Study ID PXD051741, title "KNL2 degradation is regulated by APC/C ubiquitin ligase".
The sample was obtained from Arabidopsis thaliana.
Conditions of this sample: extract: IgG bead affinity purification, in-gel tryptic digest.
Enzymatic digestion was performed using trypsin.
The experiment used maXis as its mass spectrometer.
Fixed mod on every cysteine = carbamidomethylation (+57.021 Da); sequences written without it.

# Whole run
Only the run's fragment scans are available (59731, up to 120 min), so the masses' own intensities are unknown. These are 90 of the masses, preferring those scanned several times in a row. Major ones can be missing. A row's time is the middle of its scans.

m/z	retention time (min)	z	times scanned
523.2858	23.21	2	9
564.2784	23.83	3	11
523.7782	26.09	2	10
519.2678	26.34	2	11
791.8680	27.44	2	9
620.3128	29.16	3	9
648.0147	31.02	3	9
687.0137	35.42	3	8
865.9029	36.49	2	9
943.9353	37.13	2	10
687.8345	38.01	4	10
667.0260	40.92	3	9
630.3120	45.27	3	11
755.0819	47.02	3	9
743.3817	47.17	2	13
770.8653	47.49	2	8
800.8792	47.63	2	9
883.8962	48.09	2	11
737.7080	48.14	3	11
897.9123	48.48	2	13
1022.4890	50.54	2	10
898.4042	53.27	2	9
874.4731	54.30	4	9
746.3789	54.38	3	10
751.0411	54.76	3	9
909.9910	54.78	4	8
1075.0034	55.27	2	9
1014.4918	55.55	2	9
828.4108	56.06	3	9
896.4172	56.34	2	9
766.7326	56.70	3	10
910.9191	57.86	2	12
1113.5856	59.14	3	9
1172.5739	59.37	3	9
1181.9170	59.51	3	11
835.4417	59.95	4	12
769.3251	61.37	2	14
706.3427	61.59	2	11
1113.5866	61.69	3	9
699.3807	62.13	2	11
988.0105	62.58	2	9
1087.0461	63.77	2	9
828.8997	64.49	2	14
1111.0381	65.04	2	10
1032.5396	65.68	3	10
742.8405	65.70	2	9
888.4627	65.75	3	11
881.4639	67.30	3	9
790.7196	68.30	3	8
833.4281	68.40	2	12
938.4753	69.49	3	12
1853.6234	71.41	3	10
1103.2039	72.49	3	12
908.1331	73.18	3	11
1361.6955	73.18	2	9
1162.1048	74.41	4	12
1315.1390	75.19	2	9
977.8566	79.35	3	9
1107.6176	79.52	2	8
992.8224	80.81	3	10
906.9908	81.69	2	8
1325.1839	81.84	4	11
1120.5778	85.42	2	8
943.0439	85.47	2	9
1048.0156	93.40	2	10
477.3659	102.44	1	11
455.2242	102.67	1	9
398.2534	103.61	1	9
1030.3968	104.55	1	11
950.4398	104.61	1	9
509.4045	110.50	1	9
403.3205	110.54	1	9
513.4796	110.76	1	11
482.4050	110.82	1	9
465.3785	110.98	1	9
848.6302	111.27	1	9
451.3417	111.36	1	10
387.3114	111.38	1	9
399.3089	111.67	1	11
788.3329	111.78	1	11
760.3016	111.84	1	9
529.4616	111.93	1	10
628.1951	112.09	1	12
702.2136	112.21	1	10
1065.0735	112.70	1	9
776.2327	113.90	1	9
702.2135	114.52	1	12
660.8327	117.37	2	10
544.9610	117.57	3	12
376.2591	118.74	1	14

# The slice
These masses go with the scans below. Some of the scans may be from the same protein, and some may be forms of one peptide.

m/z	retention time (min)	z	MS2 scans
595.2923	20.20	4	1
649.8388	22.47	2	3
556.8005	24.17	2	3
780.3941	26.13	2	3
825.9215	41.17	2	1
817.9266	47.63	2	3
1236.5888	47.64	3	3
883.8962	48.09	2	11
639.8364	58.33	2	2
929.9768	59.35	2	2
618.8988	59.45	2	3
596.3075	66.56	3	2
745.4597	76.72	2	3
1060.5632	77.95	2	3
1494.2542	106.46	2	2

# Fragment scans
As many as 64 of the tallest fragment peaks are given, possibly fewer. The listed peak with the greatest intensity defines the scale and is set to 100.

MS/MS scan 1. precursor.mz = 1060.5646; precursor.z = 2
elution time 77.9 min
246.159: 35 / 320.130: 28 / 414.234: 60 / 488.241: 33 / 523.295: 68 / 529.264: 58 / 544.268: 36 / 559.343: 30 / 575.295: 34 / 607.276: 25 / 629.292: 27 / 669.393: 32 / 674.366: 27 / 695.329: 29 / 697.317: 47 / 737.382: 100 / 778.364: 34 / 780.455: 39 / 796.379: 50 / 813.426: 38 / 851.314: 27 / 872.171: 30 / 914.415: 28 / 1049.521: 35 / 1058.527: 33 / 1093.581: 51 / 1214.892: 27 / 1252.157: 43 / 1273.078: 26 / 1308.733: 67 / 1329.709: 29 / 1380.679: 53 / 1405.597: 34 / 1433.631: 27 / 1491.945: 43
Sequence: SVNIDNAVTLSGVISQIFDK
Reliability: 90%
Lower-ranked matches: none found
Source protein: Eukaryotic translation initiation factor 4G (EIF4G, Q76E23)
Fragment ions: b4 = 414.234; b5 = 529.264; b7-NH3 = 697.317; y6 = 737.382; b8-NH3 = 796.379; b8 = 813.426; y10 = 1093.581

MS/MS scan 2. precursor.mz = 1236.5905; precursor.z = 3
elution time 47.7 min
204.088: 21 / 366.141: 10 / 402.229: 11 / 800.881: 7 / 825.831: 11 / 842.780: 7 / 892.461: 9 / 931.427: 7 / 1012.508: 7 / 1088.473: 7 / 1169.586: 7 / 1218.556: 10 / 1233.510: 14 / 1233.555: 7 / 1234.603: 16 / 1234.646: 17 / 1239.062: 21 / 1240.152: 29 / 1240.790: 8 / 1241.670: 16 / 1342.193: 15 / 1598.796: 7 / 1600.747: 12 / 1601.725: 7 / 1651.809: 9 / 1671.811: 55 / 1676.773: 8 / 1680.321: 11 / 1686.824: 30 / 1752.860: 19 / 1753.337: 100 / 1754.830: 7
Sequence: unknown

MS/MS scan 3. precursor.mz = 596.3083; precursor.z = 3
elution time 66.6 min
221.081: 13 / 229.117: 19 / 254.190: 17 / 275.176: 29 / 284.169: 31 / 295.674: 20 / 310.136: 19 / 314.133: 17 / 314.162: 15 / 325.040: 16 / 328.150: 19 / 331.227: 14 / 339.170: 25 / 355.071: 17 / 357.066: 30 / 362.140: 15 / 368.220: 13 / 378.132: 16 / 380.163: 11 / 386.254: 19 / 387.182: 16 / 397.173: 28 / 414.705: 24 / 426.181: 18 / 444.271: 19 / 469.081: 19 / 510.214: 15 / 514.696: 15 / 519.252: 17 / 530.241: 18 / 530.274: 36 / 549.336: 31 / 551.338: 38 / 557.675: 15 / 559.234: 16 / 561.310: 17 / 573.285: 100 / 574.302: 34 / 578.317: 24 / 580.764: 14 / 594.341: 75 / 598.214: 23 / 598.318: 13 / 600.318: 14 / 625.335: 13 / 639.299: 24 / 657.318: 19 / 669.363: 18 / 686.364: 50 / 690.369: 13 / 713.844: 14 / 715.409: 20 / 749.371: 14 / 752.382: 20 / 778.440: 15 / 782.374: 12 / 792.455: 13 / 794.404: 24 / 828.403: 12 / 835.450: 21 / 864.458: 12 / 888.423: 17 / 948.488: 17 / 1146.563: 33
Sequence: LSPETISEMLLSAMHK
Reliability: 90%
Lower-ranked matches: none found
Source protein: Arginyl-tRNA--protein transferase 1 (ATE1, Q9ZT48)
Fragment ions: y2 = 284.169; y9++ = 530.274; y5 = 573.285; y6 = 686.364; y15-H2O++ = 828.403; y10 = 1146.563

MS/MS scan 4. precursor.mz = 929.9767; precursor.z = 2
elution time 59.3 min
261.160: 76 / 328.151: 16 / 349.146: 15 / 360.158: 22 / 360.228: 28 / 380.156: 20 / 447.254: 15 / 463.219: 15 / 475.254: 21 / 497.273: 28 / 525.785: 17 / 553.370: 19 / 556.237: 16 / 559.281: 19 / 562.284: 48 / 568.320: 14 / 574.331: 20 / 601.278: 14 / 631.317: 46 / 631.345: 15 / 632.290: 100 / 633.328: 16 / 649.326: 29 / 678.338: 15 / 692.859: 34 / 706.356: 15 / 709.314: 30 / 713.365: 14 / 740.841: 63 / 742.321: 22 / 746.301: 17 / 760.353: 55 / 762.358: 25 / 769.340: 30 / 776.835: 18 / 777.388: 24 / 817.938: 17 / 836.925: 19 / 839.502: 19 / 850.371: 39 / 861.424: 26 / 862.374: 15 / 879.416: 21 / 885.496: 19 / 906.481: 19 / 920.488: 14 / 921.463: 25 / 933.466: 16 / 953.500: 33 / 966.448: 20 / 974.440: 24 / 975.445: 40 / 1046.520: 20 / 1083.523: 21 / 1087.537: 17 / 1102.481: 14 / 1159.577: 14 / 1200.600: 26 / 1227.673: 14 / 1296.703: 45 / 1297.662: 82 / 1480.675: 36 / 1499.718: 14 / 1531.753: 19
Sequence: FLVDSPLIDVQPSGDEK
Reliability: 99%
Lower-ranked matches: none found
Source protein: Arginyl-tRNA--protein transferase 1 (ATE1, Q9ZT48)
Fragment ions: b2 = 261.160; b3 = 360.228; b4 = 475.254; b5 = 562.284; y6 = 632.290; y12++ = 649.326; y13++ = 692.859; y7 = 760.353; b8 = 885.496; precursor-NH3++ = 921.463; y9 = 974.440; y10 = 1087.537; y11 = 1200.600; b11 = 1227.673; y12 = 1297.662; y14 = 1499.718

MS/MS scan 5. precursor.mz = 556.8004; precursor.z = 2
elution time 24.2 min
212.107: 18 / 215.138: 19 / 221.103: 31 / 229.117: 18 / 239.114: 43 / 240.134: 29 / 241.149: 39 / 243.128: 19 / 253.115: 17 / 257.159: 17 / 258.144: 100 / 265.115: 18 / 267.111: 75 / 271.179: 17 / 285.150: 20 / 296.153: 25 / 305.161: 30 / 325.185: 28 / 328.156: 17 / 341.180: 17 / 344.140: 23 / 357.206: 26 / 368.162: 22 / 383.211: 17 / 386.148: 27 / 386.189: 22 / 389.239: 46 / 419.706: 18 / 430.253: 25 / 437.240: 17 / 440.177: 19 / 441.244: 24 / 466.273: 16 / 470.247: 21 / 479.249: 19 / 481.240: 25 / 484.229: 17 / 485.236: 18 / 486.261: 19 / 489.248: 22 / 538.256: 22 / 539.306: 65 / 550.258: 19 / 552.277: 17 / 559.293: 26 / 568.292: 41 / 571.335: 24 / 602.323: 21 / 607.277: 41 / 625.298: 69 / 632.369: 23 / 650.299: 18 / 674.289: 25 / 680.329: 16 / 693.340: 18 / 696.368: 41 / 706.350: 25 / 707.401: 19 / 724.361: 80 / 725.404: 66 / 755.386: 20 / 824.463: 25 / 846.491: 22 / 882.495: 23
Sequence: HETLSGVLEK
Reliability: 99%
Lower-ranked matches: none found
Source protein: Eukaryotic translation initiation factor 4G (EIF4G, Q76E23)
Fragment ions: a2 = 239.114; y2-H2O = 258.144; b2 = 267.111; b3 = 368.162; y3 = 389.239; b4 = 481.240; b5-H2O = 550.258; b6-H2O = 607.277; b6 = 625.298; y6 = 632.369; a7 = 696.368; b7-H2O = 706.350; b7 = 724.361; y8 = 846.491

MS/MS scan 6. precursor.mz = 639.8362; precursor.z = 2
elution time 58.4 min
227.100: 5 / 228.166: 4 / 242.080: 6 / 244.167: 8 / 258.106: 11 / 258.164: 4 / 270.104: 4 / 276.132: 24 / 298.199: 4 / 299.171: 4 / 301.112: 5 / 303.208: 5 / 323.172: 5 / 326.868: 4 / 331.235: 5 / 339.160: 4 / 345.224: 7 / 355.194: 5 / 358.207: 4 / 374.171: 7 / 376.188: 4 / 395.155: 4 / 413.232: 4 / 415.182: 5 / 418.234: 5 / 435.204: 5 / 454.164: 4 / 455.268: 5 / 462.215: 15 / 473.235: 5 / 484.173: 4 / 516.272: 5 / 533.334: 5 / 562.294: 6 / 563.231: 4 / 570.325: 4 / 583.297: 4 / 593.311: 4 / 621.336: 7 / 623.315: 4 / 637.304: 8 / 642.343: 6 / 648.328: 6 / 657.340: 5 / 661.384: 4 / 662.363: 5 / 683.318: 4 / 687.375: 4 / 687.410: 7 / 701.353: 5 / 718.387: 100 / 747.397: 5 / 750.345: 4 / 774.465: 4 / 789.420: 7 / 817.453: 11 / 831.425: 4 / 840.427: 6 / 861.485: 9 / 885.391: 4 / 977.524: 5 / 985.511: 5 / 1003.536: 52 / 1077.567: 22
Sequence: FQWVPFEVAR
Reliability: 99%
Lower-ranked matches: none found
Source protein: Arginyl-tRNA--protein transferase 1 (ATE1, Q9ZT48)
Fragment ions: b2 = 276.132; y3 = 345.224; PFE internal = 374.171; FEV internal = 376.188; b3 = 462.215; VPFE internal = 473.235; y5 = 621.336; y6-NH3 = 701.353; y6 = 718.387; y7 = 817.453; y8-H2O = 985.511; y8 = 1003.536

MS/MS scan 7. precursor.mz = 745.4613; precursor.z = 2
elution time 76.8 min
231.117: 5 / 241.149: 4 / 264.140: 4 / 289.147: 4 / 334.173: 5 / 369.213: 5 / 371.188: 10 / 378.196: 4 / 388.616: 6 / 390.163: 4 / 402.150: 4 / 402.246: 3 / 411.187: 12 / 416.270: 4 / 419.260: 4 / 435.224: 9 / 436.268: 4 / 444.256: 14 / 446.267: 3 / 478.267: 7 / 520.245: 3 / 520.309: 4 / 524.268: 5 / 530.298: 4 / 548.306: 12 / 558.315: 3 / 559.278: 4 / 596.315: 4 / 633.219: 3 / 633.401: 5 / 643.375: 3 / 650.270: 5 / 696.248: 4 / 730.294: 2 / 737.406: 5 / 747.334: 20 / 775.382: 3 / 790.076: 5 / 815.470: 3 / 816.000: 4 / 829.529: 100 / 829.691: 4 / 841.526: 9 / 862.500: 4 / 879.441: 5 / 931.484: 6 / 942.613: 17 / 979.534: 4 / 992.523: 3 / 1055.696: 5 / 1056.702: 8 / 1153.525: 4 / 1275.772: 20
Sequence: TLGYLIPAFILLR
Reliability: 90%
Lower-ranked matches: none found
Source protein: DEAD-box ATP-dependent RNA helicase 40 (RH40, Q9SQV1)
Fragment ions: b4 = 435.224; a5 = 520.309; b5-H2O = 530.298; b5 = 548.306; b6-H2O = 643.375; y7 = 829.529; y8 = 942.613; y9 = 1055.696; y11 = 1275.772

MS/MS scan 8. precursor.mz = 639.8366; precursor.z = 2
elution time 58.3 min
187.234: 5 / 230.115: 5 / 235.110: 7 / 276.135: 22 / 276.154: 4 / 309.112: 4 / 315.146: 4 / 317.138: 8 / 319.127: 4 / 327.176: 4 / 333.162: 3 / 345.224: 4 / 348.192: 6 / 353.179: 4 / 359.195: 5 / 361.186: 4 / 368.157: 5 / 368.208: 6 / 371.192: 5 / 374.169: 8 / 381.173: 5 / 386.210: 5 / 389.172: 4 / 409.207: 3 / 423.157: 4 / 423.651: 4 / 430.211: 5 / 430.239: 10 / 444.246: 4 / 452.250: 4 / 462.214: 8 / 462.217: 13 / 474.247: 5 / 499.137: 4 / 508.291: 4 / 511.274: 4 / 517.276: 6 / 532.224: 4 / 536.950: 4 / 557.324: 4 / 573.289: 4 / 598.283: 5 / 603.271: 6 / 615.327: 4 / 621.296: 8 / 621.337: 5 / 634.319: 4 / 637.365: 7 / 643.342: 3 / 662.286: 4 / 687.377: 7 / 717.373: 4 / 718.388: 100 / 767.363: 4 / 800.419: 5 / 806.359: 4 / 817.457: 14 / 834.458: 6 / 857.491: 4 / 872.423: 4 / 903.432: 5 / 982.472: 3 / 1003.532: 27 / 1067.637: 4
Same precursor as scan 6 and at about the same time. The peaks in common include scan 6's b2, b3, y3, y5, y6, y7 and y8.
Sequence: FQWVPFEVAR
Reliability: 99%
Lower-ranked matches: none found
Source protein: Arginyl-tRNA--protein transferase 1 (ATE1, Q9ZT48)
Fragment ions: b2 = 276.135; QW internal = 315.146; y3 = 345.224; PFE internal = 374.169; b3 = 462.214; y5 = 621.337; y6 = 718.388; y7 = 817.457; y8 = 1003.532

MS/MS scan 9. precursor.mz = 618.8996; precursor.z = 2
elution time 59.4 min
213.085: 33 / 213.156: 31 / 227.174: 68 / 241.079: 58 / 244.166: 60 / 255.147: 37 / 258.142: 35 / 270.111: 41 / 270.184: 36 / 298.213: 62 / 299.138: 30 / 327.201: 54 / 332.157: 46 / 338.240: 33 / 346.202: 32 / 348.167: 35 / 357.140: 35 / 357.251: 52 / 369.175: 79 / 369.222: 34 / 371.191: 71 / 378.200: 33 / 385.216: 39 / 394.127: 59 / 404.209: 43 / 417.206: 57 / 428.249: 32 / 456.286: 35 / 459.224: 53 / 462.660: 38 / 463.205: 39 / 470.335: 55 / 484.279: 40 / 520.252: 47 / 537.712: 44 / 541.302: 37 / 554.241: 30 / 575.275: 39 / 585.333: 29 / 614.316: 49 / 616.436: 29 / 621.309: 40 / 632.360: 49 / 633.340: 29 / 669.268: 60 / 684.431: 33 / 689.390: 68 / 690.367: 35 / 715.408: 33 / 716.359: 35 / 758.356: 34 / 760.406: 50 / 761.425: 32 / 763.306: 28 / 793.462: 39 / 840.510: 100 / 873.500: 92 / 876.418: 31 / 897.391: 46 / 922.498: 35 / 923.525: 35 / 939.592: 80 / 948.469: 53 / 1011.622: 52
Sequence: LIAVGVVDILPK
Reliability: 99%
Lower-ranked matches: none found
Source protein: Arginyl-tRNA--protein transferase 1 (ATE1, Q9ZT48)
Fragment ions: b2 = 227.174; y2 = 244.166; b3 = 298.213; y3 = 357.251; y4 = 470.335; y6 = 684.431; y8 = 840.510; y9 = 939.592

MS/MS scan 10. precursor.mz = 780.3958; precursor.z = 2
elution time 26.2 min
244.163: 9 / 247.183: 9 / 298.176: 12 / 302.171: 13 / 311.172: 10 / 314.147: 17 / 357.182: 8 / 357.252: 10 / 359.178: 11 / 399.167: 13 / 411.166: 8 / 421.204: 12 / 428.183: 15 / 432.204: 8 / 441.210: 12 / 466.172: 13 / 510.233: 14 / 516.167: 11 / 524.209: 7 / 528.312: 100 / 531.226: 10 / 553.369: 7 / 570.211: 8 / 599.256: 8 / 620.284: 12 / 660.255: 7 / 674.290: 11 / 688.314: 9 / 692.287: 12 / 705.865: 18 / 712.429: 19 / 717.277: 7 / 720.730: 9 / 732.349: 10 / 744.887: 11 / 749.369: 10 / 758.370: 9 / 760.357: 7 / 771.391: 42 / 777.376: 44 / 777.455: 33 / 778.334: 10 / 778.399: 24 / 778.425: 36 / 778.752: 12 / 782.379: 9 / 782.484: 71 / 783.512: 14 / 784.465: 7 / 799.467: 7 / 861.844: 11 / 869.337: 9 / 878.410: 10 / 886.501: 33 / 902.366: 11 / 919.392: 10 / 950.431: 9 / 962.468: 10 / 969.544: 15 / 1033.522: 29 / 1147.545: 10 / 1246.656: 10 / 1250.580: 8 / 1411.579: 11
Sequence: NAQNVM[+15.9949]SSALPVNAK
Reliability: 99%
Lower-ranked matches: none found
Source protein: Eukaryotic translation initiation factor 4G (EIF4G, Q76E23)
Fragment ions: PVN internal = 311.172; b3 = 314.147; b4-NH3 = 411.166; b4 = 428.183; b5-NH3 = 510.233; y5 = 528.312; b6 = 674.290; y7 = 712.429; precursor-H2O++ = 771.391; y8 = 799.467; y9 = 886.501; b9-NH3 = 902.366; b9 = 919.392; y10 = 1033.522; y12 = 1246.656

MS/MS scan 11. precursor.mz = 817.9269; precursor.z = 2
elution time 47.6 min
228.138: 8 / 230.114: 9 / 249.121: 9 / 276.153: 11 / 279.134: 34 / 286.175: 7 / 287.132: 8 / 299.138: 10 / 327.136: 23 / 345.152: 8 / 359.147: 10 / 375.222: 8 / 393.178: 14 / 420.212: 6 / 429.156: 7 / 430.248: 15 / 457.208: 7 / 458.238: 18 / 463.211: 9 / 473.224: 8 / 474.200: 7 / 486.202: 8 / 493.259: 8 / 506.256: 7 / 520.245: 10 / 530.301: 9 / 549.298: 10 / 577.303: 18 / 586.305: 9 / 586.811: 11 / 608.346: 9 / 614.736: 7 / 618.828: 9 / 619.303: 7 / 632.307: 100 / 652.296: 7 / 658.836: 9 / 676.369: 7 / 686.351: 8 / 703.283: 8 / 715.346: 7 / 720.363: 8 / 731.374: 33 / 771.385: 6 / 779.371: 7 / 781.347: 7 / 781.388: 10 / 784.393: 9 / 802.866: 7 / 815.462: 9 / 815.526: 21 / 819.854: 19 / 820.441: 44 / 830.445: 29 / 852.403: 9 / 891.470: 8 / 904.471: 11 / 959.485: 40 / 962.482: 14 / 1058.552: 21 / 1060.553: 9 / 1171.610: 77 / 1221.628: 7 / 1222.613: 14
Sequence: AITQYVEVVPQMEK
Reliability: 99%
Lower-ranked matches: none found
Source protein: DEAD-box ATP-dependent RNA helicase 40 (RH40, Q9SQV1)
Fragment ions: y2 = 276.153; b3 = 286.175; TQY internal = 393.178; PQME internal = 486.202; ITQY internal = 506.256; b5 = 577.303; y5 = 632.307; b6 = 676.369; y6 = 731.374; y7 = 830.445; b8 = 904.471; y8 = 959.485; y9 = 1058.552; y10 = 1221.628

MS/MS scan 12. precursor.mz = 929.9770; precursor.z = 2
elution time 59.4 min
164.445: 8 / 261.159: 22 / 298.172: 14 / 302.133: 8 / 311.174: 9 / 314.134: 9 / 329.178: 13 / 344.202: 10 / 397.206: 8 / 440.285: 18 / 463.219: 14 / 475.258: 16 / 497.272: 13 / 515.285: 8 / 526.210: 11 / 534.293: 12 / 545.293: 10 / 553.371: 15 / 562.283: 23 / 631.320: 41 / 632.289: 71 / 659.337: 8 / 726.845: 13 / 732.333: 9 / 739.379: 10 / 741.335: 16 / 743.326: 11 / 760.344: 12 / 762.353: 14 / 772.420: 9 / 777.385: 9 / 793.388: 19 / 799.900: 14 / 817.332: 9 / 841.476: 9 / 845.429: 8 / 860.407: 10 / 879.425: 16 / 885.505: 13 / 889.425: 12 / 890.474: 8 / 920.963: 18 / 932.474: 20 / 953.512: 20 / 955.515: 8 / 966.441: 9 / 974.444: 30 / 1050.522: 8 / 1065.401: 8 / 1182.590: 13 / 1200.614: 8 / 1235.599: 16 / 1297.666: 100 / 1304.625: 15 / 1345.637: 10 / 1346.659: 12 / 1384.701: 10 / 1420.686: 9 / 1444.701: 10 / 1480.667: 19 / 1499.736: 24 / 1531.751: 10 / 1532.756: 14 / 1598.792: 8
Same precursor as scan 4 and at about the same time. Shared peaks include that scan's b5, b8, y6, y7, y9, y11, y12 and y14.
Sequence: FLVDSPLIDVQPSGDEK
Reliability: 99%
Lower-ranked matches: none found
Source protein: Arginyl-tRNA--protein transferase 1 (ATE1, Q9ZT48)
Fragment ions: b2 = 261.159; VDS internal = 302.133; b4 = 475.258; a5 = 534.293; b5 = 562.283; y6 = 632.289; b6 = 659.337; y7-NH3 = 743.326; y7 = 760.344; b7 = 772.420; y15++ = 799.900; b8 = 885.505; precursor-H2O++ = 920.963; y9 = 974.444; y11-H2O = 1182.590; y11 = 1200.614; y12 = 1297.666; y13 = 1384.701; y14 = 1499.736; y15 = 1598.792

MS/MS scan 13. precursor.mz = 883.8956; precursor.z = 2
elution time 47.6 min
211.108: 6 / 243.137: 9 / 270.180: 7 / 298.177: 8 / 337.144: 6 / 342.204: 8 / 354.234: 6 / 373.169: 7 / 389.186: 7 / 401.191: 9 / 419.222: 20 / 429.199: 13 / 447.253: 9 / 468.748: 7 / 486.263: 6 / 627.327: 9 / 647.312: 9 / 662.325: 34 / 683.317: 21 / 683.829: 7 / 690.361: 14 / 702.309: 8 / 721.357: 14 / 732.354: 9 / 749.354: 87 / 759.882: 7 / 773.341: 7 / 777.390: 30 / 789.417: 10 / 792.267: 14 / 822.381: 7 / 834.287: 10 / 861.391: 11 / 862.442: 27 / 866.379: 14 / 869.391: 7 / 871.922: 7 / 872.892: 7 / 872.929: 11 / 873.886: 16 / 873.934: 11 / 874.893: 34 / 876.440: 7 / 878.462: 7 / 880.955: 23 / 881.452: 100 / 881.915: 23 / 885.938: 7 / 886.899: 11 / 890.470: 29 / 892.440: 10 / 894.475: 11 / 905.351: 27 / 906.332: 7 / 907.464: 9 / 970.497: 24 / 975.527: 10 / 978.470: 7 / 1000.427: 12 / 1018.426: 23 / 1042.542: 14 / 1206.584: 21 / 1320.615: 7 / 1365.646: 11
Sequence: DIAM[+15.9949]RGGGGGGPGYSQDR
Reliability: 55%
Lower-ranked matches: none found
Source protein: DEAD-box ATP-dependent RNA helicase 40 (RH40, Q9SQV1), if the peptide is right
Fragment ions: b2-H2O = 211.108; y7 = 822.381; y8-H2O = 861.391; precursor-H2O++ = 874.893; b12-CH4SO = 978.470; y14 = 1320.615

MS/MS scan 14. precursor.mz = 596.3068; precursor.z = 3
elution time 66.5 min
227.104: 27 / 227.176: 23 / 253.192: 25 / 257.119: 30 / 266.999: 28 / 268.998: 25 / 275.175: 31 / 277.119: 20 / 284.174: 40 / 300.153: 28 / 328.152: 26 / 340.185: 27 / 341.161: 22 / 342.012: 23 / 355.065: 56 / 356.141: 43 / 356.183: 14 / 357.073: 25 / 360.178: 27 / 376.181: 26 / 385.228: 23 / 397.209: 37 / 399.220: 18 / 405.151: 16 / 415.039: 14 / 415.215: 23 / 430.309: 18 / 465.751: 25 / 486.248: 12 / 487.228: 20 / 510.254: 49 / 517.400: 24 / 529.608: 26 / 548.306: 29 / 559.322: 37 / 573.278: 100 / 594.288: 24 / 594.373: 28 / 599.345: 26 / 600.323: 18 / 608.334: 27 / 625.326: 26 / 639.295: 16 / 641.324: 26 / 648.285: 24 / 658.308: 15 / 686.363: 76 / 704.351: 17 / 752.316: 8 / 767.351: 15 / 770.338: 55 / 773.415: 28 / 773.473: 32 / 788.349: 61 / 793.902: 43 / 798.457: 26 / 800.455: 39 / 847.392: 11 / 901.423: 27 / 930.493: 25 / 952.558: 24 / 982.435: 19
The same precursor as scan 3 and at about the same time. Shared peaks include that scan's y2, y5 and y6.
Sequence: LSPETISEMLLSAMHK
Reliability: 90%
Lower-ranked matches: none found
Source protein: Arginyl-tRNA--protein transferase 1 (ATE1, Q9ZT48)
Fragment ions: y2 = 284.174; PET internal = 328.152; y3 = 415.215; y8++ = 465.751; y4 = 486.248; b5-H2O = 510.254; y14+++ = 529.608; y5 = 573.278; y6 = 686.363; y14++ = 793.902; y8 = 930.493

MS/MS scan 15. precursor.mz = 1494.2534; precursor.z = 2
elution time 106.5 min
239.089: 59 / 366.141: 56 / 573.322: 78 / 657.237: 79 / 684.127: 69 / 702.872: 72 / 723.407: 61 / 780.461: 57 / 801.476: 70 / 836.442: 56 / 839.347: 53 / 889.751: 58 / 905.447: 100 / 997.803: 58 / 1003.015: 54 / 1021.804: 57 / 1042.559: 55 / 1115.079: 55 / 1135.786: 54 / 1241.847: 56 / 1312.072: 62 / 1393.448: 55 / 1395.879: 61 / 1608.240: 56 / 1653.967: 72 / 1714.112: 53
Sequence: unknown

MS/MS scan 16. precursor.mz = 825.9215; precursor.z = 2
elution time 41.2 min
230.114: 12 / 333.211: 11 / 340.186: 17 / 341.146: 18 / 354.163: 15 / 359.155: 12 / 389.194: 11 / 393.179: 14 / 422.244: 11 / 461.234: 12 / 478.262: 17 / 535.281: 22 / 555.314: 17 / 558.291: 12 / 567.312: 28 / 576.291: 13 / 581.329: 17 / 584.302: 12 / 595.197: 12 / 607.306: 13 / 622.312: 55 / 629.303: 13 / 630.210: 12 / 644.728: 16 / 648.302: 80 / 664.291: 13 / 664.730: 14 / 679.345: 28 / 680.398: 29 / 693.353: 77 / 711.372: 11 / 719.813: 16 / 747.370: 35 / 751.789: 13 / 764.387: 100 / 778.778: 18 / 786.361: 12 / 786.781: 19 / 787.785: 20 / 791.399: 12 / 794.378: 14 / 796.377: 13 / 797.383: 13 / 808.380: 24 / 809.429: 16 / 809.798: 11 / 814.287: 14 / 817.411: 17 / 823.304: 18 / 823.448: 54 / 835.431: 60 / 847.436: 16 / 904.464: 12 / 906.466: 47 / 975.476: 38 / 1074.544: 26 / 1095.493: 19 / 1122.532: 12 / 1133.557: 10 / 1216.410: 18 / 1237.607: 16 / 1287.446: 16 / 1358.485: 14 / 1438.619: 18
Relative to scan 11, the neutral mass is about 15.99 Da heavier. Recurring here: that scan's b8. Moved by the same mass: that scan's y5 to 648.302, y6 to 747.370, y8 to 975.476, y9 to 1074.544, y10 to 1237.607.
Sequence: AITQYVEVVPQM[+15.9949]EK
Reliability: 90%
Lower-ranked matches: none found
Source protein: DEAD-box ATP-dependent RNA helicase 40 (RH40, Q9SQV1)
Fragment ions: y5-CH4SO = 584.302; y5 = 648.302; y6 = 747.370; precursor-NH3++ = 817.411; b8 = 904.464; y8 = 975.476; y9 = 1074.544; y10 = 1237.607

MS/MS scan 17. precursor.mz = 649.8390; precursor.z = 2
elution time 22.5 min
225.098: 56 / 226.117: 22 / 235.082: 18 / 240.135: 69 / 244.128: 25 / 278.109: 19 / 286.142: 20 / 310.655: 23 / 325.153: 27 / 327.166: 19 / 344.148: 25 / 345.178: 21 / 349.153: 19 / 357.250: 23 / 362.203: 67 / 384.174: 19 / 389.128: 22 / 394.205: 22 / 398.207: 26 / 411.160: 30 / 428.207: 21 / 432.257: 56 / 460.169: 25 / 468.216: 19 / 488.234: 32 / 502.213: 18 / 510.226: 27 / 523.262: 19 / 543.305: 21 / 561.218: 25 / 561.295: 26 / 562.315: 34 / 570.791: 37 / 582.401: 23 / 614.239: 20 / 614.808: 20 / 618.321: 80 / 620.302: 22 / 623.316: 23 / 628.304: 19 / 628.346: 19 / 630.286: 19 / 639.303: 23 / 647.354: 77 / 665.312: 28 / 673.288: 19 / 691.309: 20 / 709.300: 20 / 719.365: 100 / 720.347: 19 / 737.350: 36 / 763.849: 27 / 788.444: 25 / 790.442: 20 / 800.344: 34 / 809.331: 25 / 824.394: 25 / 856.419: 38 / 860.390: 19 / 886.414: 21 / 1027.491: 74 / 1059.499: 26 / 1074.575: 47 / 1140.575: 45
Sequence: SHGEVNISLSQK
Reliability: 99%
Lower-ranked matches: none found
Source protein: Eukaryotic translation initiation factor 4G (EIF4G, Q76E23)
Fragment ions: b2 = 225.098; y3-NH3 = 345.178; y3 = 362.203; b4 = 411.160; b5 = 510.226; y5 = 562.315; b7 = 737.350; b8 = 824.394; y10 = 1074.575

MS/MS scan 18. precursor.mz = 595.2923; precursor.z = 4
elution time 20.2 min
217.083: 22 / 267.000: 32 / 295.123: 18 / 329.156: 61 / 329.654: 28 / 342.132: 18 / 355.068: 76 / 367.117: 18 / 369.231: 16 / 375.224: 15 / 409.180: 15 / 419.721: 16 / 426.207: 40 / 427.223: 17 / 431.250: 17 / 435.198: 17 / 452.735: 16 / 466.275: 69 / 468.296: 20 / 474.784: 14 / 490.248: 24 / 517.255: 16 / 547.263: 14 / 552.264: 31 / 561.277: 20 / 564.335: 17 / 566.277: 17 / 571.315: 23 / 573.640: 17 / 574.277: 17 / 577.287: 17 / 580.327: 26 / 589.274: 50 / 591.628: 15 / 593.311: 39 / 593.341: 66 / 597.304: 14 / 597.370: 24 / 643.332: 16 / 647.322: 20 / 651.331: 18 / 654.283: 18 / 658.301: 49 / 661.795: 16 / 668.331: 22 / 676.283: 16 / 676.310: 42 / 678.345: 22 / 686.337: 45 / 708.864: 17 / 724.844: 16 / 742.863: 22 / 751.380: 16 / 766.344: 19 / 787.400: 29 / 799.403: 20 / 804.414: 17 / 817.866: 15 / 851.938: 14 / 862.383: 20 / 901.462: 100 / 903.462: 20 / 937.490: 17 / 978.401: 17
Sequence: RGDPYSEGDSTALKPHSNPPPR
Reliability: 99%
Lower-ranked matches: none found
Source protein: Eukaryotic translation initiation factor 4G (EIF4G, Q76E23)
Fragment ions: b3 = 329.156; b6-H2O++ = 329.654; y3 = 369.231; b4-NH3 = 409.180; b4 = 426.207; y4 = 466.275; a5 = 561.277; y5 = 580.327; b5 = 589.274; y17+++ = 597.304; b6-H2O = 658.301; b6 = 676.310; y15++ = 787.400; y7 = 804.414; y16++ = 851.938; b8 = 862.383; y8 = 901.462

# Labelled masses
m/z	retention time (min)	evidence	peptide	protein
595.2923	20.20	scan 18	RGDPYSEGDSTALKPHSNPPPR	EIF4G
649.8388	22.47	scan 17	SHGEVNISLSQK	EIF4G
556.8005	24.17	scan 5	HETLSGVLEK	EIF4G
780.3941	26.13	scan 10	NAQNVM[+15.9949]SSALPVNAK	EIF4G
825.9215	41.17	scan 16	AITQYVEVVPQM[+15.9949]EK	RH40
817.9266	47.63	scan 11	AITQYVEVVPQMEK	RH40
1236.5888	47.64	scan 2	not assigned	-
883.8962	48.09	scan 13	DIAM[+15.9949]RGGGGGGPGYSQDR (uncertain)	RH40, if the peptide is right
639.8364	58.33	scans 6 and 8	FQWVPFEVAR	ATE1
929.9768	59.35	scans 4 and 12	FLVDSPLIDVQPSGDEK	ATE1
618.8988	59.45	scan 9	LIAVGVVDILPK	ATE1
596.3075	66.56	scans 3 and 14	LSPETISEMLLSAMHK	ATE1
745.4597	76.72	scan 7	TLGYLIPAFILLR	RH40
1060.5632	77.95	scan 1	SVNIDNAVTLSGVISQIFDK	EIF4G
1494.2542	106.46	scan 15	not assigned	-

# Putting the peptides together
- Scans 1, 5, 10, 17 and 18: 5 peptides of Eukaryotic translation initiation factor 4G (EIF4G, Q76E23). These scans cover residues 392-413, 504-518, 537-548, 740-749 and 1120-1139 of its 1727 residues.
- Scans 3, 4, 6, 8, 9, 12 and 14: 4 peptides of Arginyl-tRNA--protein transferase 1 (ATE1, Q9ZT48). These scans cover residues 235-250, 356-372, 391-402 and 474-483 of its 632 residues.
- Scans 7, 11 and 16: 2 peptides of DEAD-box ATP-dependent RNA helicase 40 (RH40, Q9SQV1). These scans cover residues 486-498 and 653-666 of its 1088 residues. Scan 13 may belong here too.